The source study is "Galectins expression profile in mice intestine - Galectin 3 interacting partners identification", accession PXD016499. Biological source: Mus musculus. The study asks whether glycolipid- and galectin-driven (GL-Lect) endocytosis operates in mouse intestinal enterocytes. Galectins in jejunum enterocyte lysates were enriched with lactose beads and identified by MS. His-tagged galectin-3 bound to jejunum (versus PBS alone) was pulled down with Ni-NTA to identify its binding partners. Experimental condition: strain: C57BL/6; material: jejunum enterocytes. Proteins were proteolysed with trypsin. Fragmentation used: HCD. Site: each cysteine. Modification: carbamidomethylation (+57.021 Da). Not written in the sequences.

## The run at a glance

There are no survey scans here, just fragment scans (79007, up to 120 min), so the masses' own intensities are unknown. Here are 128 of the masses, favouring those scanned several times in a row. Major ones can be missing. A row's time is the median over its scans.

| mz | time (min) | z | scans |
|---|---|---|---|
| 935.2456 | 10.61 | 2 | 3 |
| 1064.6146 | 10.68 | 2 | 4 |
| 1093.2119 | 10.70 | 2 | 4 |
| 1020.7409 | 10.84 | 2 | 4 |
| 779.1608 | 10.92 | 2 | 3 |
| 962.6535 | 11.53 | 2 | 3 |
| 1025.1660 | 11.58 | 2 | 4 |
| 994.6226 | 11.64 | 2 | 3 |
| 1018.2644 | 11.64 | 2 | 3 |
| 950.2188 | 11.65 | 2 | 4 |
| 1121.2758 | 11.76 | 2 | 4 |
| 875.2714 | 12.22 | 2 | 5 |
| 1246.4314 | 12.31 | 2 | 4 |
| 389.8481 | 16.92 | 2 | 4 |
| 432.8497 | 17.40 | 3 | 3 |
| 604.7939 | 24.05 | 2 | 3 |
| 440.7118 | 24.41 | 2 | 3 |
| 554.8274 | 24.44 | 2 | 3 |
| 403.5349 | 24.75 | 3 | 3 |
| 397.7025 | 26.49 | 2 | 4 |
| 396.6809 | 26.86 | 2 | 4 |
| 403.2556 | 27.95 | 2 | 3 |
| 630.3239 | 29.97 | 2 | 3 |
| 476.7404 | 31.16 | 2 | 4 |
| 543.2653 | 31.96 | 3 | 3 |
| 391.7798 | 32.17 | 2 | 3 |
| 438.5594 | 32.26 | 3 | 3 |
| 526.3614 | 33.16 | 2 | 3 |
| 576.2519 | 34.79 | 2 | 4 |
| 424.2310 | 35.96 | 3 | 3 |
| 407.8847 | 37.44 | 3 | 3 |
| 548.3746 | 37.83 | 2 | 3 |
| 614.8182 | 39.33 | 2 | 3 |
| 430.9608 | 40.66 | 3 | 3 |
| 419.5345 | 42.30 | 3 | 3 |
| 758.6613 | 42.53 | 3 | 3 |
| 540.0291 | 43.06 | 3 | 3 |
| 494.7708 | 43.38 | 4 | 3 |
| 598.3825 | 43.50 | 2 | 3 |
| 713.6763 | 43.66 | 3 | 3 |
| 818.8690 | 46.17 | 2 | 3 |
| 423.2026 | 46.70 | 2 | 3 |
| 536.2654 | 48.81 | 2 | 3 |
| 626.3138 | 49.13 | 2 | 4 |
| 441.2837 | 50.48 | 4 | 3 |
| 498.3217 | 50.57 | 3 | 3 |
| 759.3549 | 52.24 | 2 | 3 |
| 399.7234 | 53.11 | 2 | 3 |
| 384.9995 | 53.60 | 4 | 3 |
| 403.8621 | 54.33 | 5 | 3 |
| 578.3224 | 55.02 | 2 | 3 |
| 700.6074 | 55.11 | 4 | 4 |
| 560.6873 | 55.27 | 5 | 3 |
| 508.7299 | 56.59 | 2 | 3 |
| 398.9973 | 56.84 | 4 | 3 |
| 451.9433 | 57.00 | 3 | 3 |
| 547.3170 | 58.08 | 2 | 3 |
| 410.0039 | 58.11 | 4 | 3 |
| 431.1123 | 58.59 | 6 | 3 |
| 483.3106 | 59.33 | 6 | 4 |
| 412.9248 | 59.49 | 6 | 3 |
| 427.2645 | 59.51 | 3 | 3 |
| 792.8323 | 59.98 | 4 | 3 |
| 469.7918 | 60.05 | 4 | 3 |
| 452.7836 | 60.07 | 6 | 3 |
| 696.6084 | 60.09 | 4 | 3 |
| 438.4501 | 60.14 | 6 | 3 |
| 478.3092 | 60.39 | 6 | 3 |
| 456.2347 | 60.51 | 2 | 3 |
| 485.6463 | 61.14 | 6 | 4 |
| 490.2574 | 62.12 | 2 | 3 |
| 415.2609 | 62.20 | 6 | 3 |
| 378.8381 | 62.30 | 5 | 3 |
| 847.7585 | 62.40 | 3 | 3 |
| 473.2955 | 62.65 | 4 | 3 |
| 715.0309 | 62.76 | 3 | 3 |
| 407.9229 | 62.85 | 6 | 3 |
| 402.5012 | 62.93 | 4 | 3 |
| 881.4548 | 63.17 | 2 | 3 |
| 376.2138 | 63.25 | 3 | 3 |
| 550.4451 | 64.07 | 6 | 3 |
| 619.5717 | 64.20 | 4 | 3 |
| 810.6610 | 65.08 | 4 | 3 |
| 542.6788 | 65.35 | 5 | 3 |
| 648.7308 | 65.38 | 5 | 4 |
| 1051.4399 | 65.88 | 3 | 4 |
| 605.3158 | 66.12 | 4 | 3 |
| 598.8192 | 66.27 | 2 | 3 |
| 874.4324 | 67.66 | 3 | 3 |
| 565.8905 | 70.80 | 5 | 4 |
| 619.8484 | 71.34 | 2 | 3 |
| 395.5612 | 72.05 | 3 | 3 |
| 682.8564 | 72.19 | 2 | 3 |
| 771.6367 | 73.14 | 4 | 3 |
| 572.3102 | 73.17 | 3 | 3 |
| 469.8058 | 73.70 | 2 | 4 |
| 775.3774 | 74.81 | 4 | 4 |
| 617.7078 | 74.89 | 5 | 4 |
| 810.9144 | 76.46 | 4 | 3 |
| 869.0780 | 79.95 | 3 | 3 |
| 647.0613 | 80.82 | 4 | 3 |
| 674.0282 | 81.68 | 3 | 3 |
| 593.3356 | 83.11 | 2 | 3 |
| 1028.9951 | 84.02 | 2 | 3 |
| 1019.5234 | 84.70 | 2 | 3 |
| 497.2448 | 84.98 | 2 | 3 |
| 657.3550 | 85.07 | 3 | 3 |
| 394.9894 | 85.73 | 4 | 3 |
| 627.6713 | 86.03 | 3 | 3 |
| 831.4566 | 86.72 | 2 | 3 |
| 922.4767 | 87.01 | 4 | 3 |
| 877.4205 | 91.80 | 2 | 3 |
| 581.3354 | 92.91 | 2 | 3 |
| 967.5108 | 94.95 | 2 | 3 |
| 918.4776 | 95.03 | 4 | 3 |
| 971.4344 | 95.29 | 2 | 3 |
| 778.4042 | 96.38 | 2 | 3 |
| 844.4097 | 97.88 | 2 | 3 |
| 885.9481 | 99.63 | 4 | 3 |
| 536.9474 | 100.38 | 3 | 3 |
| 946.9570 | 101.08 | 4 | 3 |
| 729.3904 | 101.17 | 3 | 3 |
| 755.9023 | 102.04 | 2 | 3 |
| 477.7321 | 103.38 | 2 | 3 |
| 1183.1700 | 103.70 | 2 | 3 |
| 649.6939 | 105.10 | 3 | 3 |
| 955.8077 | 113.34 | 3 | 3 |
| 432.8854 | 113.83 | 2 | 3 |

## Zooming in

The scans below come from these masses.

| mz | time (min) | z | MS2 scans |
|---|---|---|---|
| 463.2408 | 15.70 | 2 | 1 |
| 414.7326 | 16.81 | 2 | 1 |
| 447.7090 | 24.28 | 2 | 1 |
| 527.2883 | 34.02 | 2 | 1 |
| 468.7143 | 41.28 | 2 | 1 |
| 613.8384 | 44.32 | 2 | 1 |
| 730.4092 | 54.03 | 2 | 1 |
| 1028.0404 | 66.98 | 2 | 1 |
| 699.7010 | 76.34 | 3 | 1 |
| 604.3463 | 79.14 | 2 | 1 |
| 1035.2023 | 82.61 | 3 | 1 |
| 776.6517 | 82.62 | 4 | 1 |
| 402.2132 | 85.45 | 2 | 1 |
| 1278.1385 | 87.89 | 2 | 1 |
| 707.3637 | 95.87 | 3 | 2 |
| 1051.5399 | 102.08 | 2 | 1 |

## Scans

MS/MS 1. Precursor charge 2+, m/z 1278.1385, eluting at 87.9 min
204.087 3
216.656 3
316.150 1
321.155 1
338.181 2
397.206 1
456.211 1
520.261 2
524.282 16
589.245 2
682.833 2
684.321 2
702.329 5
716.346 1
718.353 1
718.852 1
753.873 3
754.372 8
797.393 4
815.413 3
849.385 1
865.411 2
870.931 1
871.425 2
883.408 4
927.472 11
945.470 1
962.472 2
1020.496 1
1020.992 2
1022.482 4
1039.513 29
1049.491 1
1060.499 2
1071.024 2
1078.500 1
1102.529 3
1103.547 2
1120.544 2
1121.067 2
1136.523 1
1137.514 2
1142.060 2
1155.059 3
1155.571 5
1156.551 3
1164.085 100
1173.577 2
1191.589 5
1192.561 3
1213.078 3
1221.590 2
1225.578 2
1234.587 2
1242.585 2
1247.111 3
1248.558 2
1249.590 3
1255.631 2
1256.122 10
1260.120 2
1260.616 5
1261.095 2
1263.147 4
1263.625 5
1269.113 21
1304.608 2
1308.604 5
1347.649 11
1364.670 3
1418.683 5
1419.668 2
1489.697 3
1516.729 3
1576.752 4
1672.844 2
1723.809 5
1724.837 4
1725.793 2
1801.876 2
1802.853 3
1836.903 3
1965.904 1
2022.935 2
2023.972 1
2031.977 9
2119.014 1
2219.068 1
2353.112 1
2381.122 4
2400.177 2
Assigned peaks: {"338.181": "y2 +YR", "524.282": "y4 +SV", "754.372": "y6 +TE", "883.408": "y7 +E", "1039.513": "y8 +R", "1364.670": "y11 +PLD", "682.833": "y11++", "718.353": "y12++ +A", "753.873": "y13++ +A", "797.393": "y14++ +S", "870.931": "y15++ +F", "927.472": "y16++ +I", "1020.496": "y18++ +GE", "1071.024": "y19++ +T", "1164.085": "y21++ +SV", "1221.590": "y22++ +D", "316.150": "b3 +IDS", "702.329": "b7", "815.413": "b8 +I", "962.472": "b9 +F", "1120.544": "b11 +SA", "1191.589": "b12 +A", "1516.729": "b15 +PLD", "1672.844": "b16 +R", "1801.876": "b17 +E", "2031.977": "b19 +TE", "2119.014": "b20 +S", "2381.122": "b22 +VY", "321.155": "y2-NH3", "865.411": "y7-H2O", "1022.482": "y8-NH3", "1136.523": "y9-H2O", "1137.514": "y9-NH3", "1347.649": "y11-NH3", "1418.683": "y12-NH3", "1576.752": "y14-NH3", "1723.809": "y15-NH3", "1836.903": "y16-NH3", "1155.059": "y21-H2O++", "1155.571": "y21-NH3++", "1213.078": "y22-NH3++", "397.206": "b4-H2O", "684.321": "b7-H2O", "1102.529": "b11-H2O", "1173.577": "b12-H2O", "1269.113": "parent-H2O++", "718.852": "y12++ isotope", "871.425": "y15++ isotope", "1020.992": "y18++ isotope"}
Sequence: IDSVTGEIFSAAPLDRETESVYR
Est. probability: 0.99

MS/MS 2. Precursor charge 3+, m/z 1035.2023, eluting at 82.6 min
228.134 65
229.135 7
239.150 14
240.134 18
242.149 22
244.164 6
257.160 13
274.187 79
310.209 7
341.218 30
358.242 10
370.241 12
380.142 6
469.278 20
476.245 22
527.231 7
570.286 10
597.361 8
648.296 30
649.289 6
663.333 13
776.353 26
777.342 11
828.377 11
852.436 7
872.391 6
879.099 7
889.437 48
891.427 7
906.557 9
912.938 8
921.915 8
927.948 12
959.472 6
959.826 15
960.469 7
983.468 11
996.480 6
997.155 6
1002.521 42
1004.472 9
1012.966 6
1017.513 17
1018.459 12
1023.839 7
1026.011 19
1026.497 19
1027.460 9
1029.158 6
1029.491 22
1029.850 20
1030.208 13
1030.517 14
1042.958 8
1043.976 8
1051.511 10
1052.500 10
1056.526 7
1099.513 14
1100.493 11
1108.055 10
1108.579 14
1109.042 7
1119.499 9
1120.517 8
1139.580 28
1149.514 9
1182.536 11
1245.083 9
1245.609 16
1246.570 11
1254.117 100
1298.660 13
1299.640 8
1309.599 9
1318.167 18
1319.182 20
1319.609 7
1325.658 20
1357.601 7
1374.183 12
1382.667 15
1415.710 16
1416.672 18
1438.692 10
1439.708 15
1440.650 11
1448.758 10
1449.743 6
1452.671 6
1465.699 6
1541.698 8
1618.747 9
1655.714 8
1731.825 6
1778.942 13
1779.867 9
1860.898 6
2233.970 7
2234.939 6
Assigned peaks: {"274.187": "y2 +VR", "476.245": "y4 +SD", "648.296": "y6 +GD", "776.353": "y7 +Q", "889.437": "y8 +L", "1002.521": "y9 +L", "1139.580": "y10 +H", "570.286": "y10++", "1325.658": "y11 +W", "663.333": "y11++", "1042.958": "y18++", "1099.513": "y19++ +L", "1254.117": "y22++ +PLV", "1318.167": "y23++ +K", "228.134": "b2 +VQ", "341.218": "b3 +L", "469.278": "b4 +Q", "597.361": "b5 +K", "1778.942": "b16", "1415.710": "b25++", "257.160": "y2-NH3", "1245.609": "y22-NH3++", "242.149": "int(QL)", "370.241": "int(LQK)"}
Sequence: VQLQKPLVLNEADNTDWHLLQGDSDVR
Est. probability: 0.99

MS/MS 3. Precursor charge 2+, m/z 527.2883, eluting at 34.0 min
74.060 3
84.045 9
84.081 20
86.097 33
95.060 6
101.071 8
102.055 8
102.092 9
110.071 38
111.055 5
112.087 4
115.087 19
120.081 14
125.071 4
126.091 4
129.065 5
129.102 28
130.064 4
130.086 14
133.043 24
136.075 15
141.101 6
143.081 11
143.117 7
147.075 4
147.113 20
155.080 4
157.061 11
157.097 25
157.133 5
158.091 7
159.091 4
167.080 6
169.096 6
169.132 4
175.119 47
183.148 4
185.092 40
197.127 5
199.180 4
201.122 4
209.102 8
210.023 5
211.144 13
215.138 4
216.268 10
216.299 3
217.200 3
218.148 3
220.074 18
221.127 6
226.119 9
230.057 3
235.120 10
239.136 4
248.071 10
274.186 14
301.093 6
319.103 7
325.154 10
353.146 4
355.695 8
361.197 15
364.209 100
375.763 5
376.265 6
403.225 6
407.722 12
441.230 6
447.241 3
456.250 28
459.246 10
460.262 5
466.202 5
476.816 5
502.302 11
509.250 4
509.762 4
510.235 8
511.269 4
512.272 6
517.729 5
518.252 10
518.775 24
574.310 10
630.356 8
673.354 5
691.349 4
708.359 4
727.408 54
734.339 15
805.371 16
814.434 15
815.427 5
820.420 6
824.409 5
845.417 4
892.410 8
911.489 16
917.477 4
Assigned peaks: {"175.119": "y1 +R", "274.186": "y2 +V", "403.225": "y3 +E", "502.302": "y4 +V", "630.356": "y5 +Q", "727.408": "y6 +P", "364.209": "y6++", "814.434": "y7 +S", "407.722": "y7++", "911.489": "y8 +P", "456.250": "y8++", "143.081": "b2 +AA", "158.091": "y1-NH3", "355.695": "y6-NH3++", "447.241": "y8-H2O++", "125.071": "b2-H2O", "115.087": "a2", "518.775": "parent-NH3++", "84.045": "imm E-H2O", "101.071": "imm Q", "102.055": "imm E", "112.087": "imm R-NH3"}
Sequence: AAPSPQVEVR
Est. probability: 0.99

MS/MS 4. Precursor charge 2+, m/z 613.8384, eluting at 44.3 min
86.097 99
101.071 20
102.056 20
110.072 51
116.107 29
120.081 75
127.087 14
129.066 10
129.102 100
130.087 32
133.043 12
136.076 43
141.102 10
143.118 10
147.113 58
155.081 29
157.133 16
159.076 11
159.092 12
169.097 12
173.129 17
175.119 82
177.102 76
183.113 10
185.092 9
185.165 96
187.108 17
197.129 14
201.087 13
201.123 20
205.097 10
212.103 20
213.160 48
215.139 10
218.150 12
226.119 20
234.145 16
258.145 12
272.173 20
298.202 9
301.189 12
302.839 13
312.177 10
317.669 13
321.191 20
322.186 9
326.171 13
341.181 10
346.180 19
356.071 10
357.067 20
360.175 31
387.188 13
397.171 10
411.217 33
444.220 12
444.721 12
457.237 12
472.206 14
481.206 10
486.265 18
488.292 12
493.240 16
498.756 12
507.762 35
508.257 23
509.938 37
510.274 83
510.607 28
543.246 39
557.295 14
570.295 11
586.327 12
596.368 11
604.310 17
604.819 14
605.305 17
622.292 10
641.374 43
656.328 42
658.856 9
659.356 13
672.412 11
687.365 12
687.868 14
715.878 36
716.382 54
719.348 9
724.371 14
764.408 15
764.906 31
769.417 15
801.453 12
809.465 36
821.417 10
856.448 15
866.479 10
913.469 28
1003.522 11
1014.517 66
Assigned peaks: {"175.119": "y1 +R", "312.177": "y2 +H", "472.206": "y3 +C", "543.246": "y4 +A", "656.328": "y5 +L", "769.417": "y6 +L", "856.448": "y7 +S", "913.469": "y8 +G", "457.237": "y8++", "1014.517": "y9 +T", "507.762": "y9++", "557.295": "y10++ +V", "213.160": "b2 +LV", "498.756": "y9-H2O++", "185.165": "a2", "258.145": "int(VTG)", "86.097": "imm L/I", "110.072": "imm H", "133.043": "imm C(cam)"}
Sequence: LVTGSLLACHR
Est. probability: 0.99

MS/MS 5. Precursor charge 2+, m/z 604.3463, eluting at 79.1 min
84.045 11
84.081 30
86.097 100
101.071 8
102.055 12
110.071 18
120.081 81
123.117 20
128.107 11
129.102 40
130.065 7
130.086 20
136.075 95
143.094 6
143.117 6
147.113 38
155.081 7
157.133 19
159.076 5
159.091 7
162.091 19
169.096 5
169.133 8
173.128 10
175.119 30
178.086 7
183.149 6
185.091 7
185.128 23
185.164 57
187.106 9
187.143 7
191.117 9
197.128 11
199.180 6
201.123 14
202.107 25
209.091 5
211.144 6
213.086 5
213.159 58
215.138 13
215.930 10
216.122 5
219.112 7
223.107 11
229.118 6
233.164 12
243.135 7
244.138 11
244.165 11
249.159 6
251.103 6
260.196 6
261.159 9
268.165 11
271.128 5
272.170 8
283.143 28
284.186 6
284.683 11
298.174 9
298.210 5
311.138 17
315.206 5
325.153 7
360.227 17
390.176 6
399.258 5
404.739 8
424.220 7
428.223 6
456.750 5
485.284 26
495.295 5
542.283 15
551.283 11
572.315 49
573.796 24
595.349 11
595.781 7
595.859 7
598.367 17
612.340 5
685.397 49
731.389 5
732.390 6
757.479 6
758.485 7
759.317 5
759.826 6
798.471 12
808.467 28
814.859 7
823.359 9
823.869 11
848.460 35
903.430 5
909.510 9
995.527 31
Assigned peaks: {"175.119": "y1 +R", "485.284": "y4 +PVN", "572.315": "y5 +S", "685.397": "y6 +I", "848.460": "y7 +Y", "995.527": "y8 +F", "213.159": "b2 +VL", "360.227": "b3 +F", "185.164": "a2", "169.133": "int(PV-CO)", "173.128": "int(IS-CO)", "185.091": "int(SP)", "197.128": "int(PV)", "201.123": "int(IS)", "233.164": "int(LF-CO)", "261.159": "int(LF)", "283.143": "int(FY-CO)", "298.174": "int(ISP)", "311.138": "int(FY)", "424.220": "int(LFY)", "86.097": "imm L/I", "120.081": "imm F", "136.075": "imm Y"}
Sequence: VLFYISPVNR
Est. probability: 0.99

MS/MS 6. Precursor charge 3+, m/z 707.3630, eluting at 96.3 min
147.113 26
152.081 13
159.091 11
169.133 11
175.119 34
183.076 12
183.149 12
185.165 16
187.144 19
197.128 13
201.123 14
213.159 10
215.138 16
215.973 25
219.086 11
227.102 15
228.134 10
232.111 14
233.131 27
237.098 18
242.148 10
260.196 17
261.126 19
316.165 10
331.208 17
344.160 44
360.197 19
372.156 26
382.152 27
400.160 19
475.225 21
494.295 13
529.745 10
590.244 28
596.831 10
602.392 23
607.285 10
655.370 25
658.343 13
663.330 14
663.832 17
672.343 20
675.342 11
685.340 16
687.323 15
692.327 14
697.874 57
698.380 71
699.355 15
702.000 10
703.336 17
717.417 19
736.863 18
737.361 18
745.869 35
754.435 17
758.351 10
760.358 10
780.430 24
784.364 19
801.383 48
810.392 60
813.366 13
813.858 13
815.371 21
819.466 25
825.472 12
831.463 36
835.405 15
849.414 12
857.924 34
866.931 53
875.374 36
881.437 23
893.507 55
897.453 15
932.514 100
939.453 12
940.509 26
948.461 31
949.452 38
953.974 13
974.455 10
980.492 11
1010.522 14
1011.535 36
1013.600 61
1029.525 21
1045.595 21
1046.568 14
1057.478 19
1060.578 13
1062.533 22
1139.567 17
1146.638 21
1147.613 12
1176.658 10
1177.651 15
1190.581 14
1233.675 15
Assigned peaks: {"147.113": "y1 +K", "260.196": "y2 +L", "187.144": "y3++ +I", "602.392": "y6 +GAT", "717.417": "y7 +D", "831.463": "y8 +N", "932.514": "y9 +T", "1045.595": "y10 +I", "1146.638": "y11 +T", "261.126": "b2 +M[+15.9949]L", "360.197": "b3 +V", "475.225": "b4 +D", "590.244": "b5 +D", "703.336": "b6 +I", "760.358": "b7 +G", "875.374": "b8 +D", "974.455": "b9 +V", "197.128": "b2-CH4SO", "1057.478": "b10-H2O", "233.131": "a2", "675.342": "a6"}
Sequence: M[+15.9949]LVDDIGDVTITNDGATILK
Est. probability: 0.99

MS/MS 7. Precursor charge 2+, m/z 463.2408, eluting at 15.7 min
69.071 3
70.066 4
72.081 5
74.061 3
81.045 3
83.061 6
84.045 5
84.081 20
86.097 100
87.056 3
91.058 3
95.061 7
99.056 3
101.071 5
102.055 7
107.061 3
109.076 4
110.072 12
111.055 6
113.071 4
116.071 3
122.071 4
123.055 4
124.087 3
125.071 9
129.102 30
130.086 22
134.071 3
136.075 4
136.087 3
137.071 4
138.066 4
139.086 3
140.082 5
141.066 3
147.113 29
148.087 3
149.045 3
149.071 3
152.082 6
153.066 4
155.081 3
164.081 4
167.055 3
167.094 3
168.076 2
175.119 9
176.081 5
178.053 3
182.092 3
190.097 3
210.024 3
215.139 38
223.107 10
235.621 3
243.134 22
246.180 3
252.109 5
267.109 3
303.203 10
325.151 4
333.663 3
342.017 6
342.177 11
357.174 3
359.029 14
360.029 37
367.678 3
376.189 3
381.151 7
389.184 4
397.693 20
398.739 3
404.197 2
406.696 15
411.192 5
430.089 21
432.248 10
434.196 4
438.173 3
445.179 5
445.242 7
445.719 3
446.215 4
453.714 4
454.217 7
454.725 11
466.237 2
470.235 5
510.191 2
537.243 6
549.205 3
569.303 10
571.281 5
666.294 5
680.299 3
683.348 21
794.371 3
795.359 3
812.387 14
Assigned peaks: {"147.113": "y1 +K", "246.180": "y2 +V", "303.203": "y3 +G", "432.248": "y4 +E", "569.303": "y5 +H", "683.348": "y6 +N", "342.177": "y6++", "812.387": "y7 +E", "406.696": "y7++", "243.134": "b2 +IE", "357.174": "b3 +N", "680.299": "b6 +HEG", "129.102": "y1-H2O", "130.086": "y1-NH3", "333.663": "y6-NH3++", "794.371": "y7-H2O", "795.359": "y7-NH3", "397.693": "y7-H2O++", "215.139": "a2", "454.725": "parent-NH3++", "252.109": "int(NH)", "267.109": "int(HE)", "381.151": "int(ENH)", "438.173": "int(NHEG)", "510.191": "int(ENHE)", "72.081": "imm V", "84.045": "imm E-H2O", "84.081": "imm K-NH3", "86.097": "imm L/I", "87.056": "imm N", "102.055": "imm E", "110.072": "imm H"}
Sequence: IENHEGVK
Est. probability: 0.99

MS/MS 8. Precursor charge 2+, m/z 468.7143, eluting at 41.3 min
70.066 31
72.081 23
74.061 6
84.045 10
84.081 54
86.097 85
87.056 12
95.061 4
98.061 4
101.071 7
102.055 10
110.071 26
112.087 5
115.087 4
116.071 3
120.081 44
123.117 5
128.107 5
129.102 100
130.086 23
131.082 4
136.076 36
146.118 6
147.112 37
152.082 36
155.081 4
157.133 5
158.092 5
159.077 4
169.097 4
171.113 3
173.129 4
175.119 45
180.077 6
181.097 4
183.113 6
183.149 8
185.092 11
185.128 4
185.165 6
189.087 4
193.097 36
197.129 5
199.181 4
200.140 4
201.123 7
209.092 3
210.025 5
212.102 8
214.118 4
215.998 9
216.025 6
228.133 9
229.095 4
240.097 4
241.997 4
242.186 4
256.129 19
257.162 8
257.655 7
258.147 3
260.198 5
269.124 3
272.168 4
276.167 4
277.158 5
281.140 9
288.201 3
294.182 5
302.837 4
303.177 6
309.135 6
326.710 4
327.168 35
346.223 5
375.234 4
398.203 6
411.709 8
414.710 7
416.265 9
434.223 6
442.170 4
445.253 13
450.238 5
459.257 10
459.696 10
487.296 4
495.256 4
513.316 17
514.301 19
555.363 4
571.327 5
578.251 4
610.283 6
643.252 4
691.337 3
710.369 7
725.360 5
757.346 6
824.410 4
Assigned peaks: {"147.112": "y1 +K", "294.182": "y2 +F", "495.256": "y4 +SN", "610.283": "y5 +D", "757.346": "y6 +F", "180.077": "b1 +[+42.0106]-H", "442.170": "b3 +FD", "643.252": "b5 +SN", "129.102": "y1-H2O", "130.086": "y1-NH3", "277.158": "y2-NH3", "309.135": "b2-H2O", "152.082": "a1", "84.081": "imm K-NH3", "87.056": "imm N", "110.071": "imm H", "120.081": "imm F"}
Sequence: [+42.0106]-HFDSNFK
Est. probability: 0.55

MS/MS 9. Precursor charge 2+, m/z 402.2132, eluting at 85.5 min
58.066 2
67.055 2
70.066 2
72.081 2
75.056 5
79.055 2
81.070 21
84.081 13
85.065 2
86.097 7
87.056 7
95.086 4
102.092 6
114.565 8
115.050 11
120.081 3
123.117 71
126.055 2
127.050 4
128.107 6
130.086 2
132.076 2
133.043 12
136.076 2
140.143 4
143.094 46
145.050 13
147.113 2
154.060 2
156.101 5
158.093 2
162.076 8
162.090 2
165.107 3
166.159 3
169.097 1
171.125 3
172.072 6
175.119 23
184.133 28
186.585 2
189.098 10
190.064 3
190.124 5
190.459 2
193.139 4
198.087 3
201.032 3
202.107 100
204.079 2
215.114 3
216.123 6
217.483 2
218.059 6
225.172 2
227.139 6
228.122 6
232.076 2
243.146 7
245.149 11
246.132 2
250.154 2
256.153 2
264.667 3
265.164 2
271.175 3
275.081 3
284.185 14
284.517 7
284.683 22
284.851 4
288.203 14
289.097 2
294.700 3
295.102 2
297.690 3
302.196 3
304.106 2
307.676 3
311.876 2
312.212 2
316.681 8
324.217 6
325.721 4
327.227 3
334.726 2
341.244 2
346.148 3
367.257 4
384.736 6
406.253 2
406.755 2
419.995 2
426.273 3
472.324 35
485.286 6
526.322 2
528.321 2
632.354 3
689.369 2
Assigned peaks: {"175.119": "y1 +R", "288.203": "y2 +L", "472.324": "y4 +AL", "632.354": "y5 +C", "316.681": "y5++", "115.050": "b2 +GG", "172.072": "b3 +G", "158.093": "y1-NH3", "271.175": "y2-NH3", "154.060": "b3-H2O", "87.056": "a2", "86.097": "imm L/I", "133.043": "imm C(cam)"}
Sequence: GGGCALLR
Est. probability: 0.95

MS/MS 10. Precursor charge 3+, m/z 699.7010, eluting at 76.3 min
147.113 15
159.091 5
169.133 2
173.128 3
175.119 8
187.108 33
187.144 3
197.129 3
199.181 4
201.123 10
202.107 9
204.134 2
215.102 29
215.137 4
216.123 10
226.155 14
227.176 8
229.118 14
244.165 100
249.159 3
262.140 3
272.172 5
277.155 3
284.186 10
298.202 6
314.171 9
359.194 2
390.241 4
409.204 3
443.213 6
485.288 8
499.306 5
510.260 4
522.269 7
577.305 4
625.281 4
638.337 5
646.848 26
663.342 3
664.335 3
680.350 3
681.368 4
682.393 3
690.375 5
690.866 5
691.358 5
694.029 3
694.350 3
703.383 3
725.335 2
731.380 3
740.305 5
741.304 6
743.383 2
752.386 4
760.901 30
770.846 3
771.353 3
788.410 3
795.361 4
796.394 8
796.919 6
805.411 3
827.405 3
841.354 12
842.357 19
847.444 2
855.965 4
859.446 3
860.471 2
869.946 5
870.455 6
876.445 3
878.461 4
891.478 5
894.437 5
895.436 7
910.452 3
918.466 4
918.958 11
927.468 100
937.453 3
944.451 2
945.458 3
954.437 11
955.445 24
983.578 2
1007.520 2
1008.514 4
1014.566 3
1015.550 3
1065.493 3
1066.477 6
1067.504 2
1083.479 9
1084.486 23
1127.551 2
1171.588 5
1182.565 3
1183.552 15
Assigned peaks: {"147.113": "y1 +K", "244.165": "y2 +P", "359.194": "y3 +D", "577.305": "y5 +AF", "805.411": "y7 +ID", "1067.504": "y9 +FD", "646.848": "b10++", "703.383": "b11++ +I", "760.901": "b12++ +D", "869.946": "b14++ +AF", "927.468": "b15++ +D", "226.155": "y2-H2O", "638.337": "b10-NH3++", "752.386": "b12-NH3++", "918.466": "b15-H2O++", "918.958": "b15-NH3++", "694.029": "parent-NH3+++"}
Sequence: [+42.0106]-RQRPIHLSFDIDAFDPK
Est. probability: 0.30

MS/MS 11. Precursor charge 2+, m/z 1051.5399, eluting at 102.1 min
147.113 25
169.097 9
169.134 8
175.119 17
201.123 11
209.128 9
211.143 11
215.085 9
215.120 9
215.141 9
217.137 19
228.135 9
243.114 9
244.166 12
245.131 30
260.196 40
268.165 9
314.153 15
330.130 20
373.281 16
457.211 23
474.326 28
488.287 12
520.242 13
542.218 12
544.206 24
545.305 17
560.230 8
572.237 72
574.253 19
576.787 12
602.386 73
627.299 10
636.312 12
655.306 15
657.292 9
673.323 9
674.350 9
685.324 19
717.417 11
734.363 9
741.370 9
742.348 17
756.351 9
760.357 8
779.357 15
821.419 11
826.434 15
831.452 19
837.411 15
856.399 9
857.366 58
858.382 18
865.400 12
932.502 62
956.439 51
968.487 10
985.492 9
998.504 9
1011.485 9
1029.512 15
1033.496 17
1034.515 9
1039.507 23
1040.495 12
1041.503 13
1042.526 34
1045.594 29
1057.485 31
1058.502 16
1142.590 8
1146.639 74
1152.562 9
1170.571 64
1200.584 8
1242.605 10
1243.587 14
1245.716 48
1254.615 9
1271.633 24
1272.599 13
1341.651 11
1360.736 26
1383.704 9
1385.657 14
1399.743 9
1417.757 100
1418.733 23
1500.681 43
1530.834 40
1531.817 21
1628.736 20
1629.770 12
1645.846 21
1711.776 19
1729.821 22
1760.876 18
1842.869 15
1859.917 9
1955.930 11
Assigned peaks: {"147.113": "y1 +K", "260.196": "y2 +L", "373.281": "y3 +I", "474.326": "y4 +T", "602.386": "y6 +GA", "717.417": "y7 +D", "831.452": "y8 +N", "932.502": "y9 +T", "1045.594": "y10 +I", "1146.639": "y11 +T", "1245.716": "y12 +V", "1360.736": "y13 +D", "1417.757": "y14 +G", "1530.834": "y15 +I", "1645.846": "y16 +D", "457.211": "b4", "572.237": "b5 +D", "685.324": "b6 +I", "742.348": "b7 +G", "857.366": "b8 +D", "956.439": "b9 +V", "1057.485": "b10 +T", "1170.571": "b11 +I", "1271.633": "b12 +T", "1385.657": "b13 +N", "1500.681": "b14 +D", "1628.736": "b16 +GA", "1729.821": "b17 +T", "1842.869": "b18 +I", "1955.930": "b19 +L", "1399.743": "y14-H2O", "243.114": "b2-H2O", "1152.562": "b11-H2O", "1711.776": "b17-H2O", "1042.526": "parent-H2O++", "201.123": "int(VT)", "215.141": "int(TI)"}
Sequence: M[+15.9949]LVD[-18.0106]DIGDVTITNDGATILK
Est. probability: 0.45

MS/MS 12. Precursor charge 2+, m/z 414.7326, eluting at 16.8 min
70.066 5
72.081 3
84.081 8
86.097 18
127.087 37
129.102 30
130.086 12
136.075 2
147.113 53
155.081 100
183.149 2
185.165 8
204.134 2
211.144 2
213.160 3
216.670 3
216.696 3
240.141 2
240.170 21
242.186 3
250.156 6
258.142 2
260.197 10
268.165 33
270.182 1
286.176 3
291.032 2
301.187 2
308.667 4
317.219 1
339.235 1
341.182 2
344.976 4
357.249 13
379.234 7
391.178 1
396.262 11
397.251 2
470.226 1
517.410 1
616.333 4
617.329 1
Assigned peaks: no assignments
Sequence: unidentified

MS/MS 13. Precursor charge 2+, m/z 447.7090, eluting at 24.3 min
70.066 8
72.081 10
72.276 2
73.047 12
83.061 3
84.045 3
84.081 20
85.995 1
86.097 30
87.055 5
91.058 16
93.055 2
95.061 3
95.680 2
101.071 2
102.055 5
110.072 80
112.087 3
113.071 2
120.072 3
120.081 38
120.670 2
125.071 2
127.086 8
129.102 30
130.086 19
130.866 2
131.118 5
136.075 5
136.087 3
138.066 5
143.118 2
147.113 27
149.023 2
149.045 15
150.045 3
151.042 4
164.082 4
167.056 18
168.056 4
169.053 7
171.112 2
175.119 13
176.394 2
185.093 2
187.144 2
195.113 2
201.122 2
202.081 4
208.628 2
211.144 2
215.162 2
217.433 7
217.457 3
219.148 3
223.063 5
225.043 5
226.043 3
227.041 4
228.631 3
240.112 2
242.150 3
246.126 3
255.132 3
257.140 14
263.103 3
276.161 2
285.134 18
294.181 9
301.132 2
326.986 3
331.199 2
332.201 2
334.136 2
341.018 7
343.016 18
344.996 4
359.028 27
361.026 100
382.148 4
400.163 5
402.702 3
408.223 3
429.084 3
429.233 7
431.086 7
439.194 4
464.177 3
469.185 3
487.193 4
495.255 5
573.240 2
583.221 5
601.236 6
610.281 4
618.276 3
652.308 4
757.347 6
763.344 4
Assigned peaks: {"147.113": "y1 +K", "294.181": "y2 +F", "408.223": "y3 +N", "495.255": "y4 +S", "610.281": "y5 +D", "757.347": "y6 +F", "285.134": "b2 +HF", "400.163": "b3 +D", "487.193": "b4 +S", "601.236": "b5 +N", "129.102": "y1-H2O", "130.086": "y1-NH3", "382.148": "b3-H2O", "469.185": "b4-H2O", "583.221": "b5-H2O", "257.140": "a2", "573.240": "a5", "439.194": "parent-NH3++", "464.177": "int(FDSN)", "84.081": "imm K-NH3", "87.055": "imm N", "110.072": "imm H", "120.081": "imm F"}
Sequence: HFDSNFK
Est. probability: 0.99

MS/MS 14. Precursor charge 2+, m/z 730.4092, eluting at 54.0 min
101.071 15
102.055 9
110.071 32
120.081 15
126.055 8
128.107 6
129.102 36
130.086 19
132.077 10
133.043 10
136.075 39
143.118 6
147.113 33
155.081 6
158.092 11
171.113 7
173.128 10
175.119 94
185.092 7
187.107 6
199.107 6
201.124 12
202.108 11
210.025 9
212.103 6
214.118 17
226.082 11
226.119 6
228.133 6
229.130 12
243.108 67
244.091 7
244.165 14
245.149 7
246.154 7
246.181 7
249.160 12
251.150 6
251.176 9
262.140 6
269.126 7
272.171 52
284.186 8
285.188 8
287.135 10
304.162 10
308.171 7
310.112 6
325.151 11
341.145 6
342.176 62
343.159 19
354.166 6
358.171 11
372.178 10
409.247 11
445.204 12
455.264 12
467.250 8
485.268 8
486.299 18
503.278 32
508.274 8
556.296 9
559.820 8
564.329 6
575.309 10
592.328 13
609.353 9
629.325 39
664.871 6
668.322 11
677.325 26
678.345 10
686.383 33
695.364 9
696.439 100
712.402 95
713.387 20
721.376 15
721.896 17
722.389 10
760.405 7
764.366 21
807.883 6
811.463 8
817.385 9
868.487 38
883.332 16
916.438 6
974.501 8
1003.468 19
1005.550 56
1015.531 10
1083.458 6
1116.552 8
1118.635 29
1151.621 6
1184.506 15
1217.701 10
Assigned peaks: {"175.119": "y1 +R", "486.299": "y4 +PLT", "696.439": "y6 +PL", "811.463": "y7 +D", "868.487": "y8 +G", "1005.550": "y9 +H", "503.278": "y9++", "1118.635": "y10 +L", "559.820": "y10++", "1217.701": "y11 +V", "609.353": "y11++", "243.108": "b2 +NQ", "342.176": "b3 +V", "455.264": "b4 +L", "592.328": "b5 +H", "764.366": "b7 +GD", "974.501": "b9 +PL", "158.092": "y1-NH3", "664.871": "y12-NH3++", "226.082": "b2-NH3", "325.151": "b3-NH3", "564.329": "a5", "721.896": "parent-NH3++", "228.133": "int(QV)", "251.150": "int(LH)", "308.171": "int(LHG)", "310.112": "int(HGD)", "101.071": "imm Q", "110.071": "imm H"}
Sequence: NQVLHGDPLPLTR
Est. probability: 0.90

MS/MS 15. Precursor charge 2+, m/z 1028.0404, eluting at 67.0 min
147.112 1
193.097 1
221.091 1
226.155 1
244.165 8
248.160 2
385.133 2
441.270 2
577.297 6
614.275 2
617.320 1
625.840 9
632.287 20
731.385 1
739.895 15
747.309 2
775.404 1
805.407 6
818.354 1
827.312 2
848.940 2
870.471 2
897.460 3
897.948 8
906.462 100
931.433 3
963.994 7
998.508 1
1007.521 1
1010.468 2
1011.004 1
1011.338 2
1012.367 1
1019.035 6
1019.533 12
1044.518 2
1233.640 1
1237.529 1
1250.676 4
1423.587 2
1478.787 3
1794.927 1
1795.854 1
Assigned peaks: {"147.112": "y1 +K", "244.165": "y2 +P", "577.297": "y5 +AFD", "805.407": "y7 +ID", "441.270": "b3 +RQR", "1250.676": "b10", "625.840": "b10++", "1478.787": "b12 +ID", "739.895": "b12++", "848.940": "b14++ +AF", "906.462": "b15++ +D", "226.155": "y2-H2O", "1233.640": "b10-NH3", "731.385": "b12-NH3++", "897.460": "b15-H2O++", "897.948": "b15-NH3++", "1019.035": "parent-H2O++", "1019.533": "parent-NH3++"}
Sequence: RQRPIHLSFDIDAFDPK
Est. probability: 0.90

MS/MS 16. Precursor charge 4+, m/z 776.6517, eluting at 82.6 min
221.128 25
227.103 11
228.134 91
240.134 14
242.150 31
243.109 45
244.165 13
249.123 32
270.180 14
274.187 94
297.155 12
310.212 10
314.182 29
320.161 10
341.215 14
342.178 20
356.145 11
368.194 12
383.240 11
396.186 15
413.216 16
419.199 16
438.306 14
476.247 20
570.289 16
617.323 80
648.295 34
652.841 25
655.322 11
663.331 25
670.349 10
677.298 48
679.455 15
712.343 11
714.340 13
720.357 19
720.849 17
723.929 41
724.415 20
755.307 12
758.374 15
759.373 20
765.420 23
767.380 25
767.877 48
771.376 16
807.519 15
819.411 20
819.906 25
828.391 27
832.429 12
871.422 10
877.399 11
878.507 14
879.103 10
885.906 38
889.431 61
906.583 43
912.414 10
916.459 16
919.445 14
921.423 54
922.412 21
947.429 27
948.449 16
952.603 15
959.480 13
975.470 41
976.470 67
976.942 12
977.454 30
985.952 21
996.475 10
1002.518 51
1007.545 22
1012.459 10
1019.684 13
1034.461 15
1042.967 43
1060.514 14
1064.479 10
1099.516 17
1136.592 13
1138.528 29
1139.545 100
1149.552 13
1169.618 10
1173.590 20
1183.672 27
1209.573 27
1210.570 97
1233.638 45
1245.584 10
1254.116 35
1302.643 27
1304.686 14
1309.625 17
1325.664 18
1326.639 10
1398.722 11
The same neutral mass as scan 2, in a different charge state and at about the same time. Shared peaks include that scan's y8, y9, y10++, y11, y11++, y18++, y19++ and y22++.
Assigned peaks: {"274.187": "y2 +VR", "476.247": "y4 +SD", "648.295": "y6 +GD", "889.431": "y8 +LQ", "1002.518": "y9 +L", "570.289": "y10++ +H", "1325.664": "y11 +W", "663.331": "y11++", "720.849": "y12++ +D", "771.376": "y13++ +T", "828.391": "y14++ +N", "885.906": "y15++ +D", "921.423": "y16++ +A", "985.952": "y17++ +E", "1042.967": "y18++ +N", "1099.516": "y19++ +L", "1254.116": "y22++ +PLV", "879.103": "y23+++ +K", "959.480": "y25+++ +LQ", "228.134": "b2 +VQ", "341.215": "b3 +L", "807.519": "b7", "906.583": "b8 +V", "871.422": "y8-H2O", "712.343": "y12-NH3++", "877.399": "y15-NH3++", "912.414": "y16-H2O++", "976.942": "y17-H2O++", "1034.461": "y18-NH3++", "1245.584": "y22-NH3++", "1309.625": "y23-NH3++", "310.212": "int(PLV)", "438.306": "int(KPLV)"}
Sequence: VQLQKPLVLNEADNTDWHLLQGDSDVR
Est. probability: 0.99

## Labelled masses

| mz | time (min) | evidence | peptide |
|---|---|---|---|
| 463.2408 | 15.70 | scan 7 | IENHEGVK |
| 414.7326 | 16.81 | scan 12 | unknown |
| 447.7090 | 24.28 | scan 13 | HFDSNFK |
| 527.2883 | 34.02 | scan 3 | AAPSPQVEVR |
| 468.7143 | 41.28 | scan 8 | [+42.0106]-HFDSNFK (uncertain) |
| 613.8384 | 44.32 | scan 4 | LVTGSLLACHR |
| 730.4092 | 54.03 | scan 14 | NQVLHGDPLPLTR |
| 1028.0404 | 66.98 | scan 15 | RQRPIHLSFDIDAFDPK |
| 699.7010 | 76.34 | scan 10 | [+42.0106]-RQRPIHLSFDIDAFDPK (only a guess) |
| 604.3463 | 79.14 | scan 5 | VLFYISPVNR |
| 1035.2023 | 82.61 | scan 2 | VQLQKPLVLNEADNTDWHLLQGDSDVR |
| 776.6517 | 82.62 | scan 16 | VQLQKPLVLNEADNTDWHLLQGDSDVR |
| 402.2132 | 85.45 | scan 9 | GGGCALLR |
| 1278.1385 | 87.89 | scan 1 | IDSVTGEIFSAAPLDRETESVYR |
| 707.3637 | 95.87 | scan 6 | M[+15.9949]LVDDIGDVTITNDGATILK |
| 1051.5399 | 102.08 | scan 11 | M[+15.9949]LVD[-18.0106]DIGDVTITNDGATILK (only a guess) |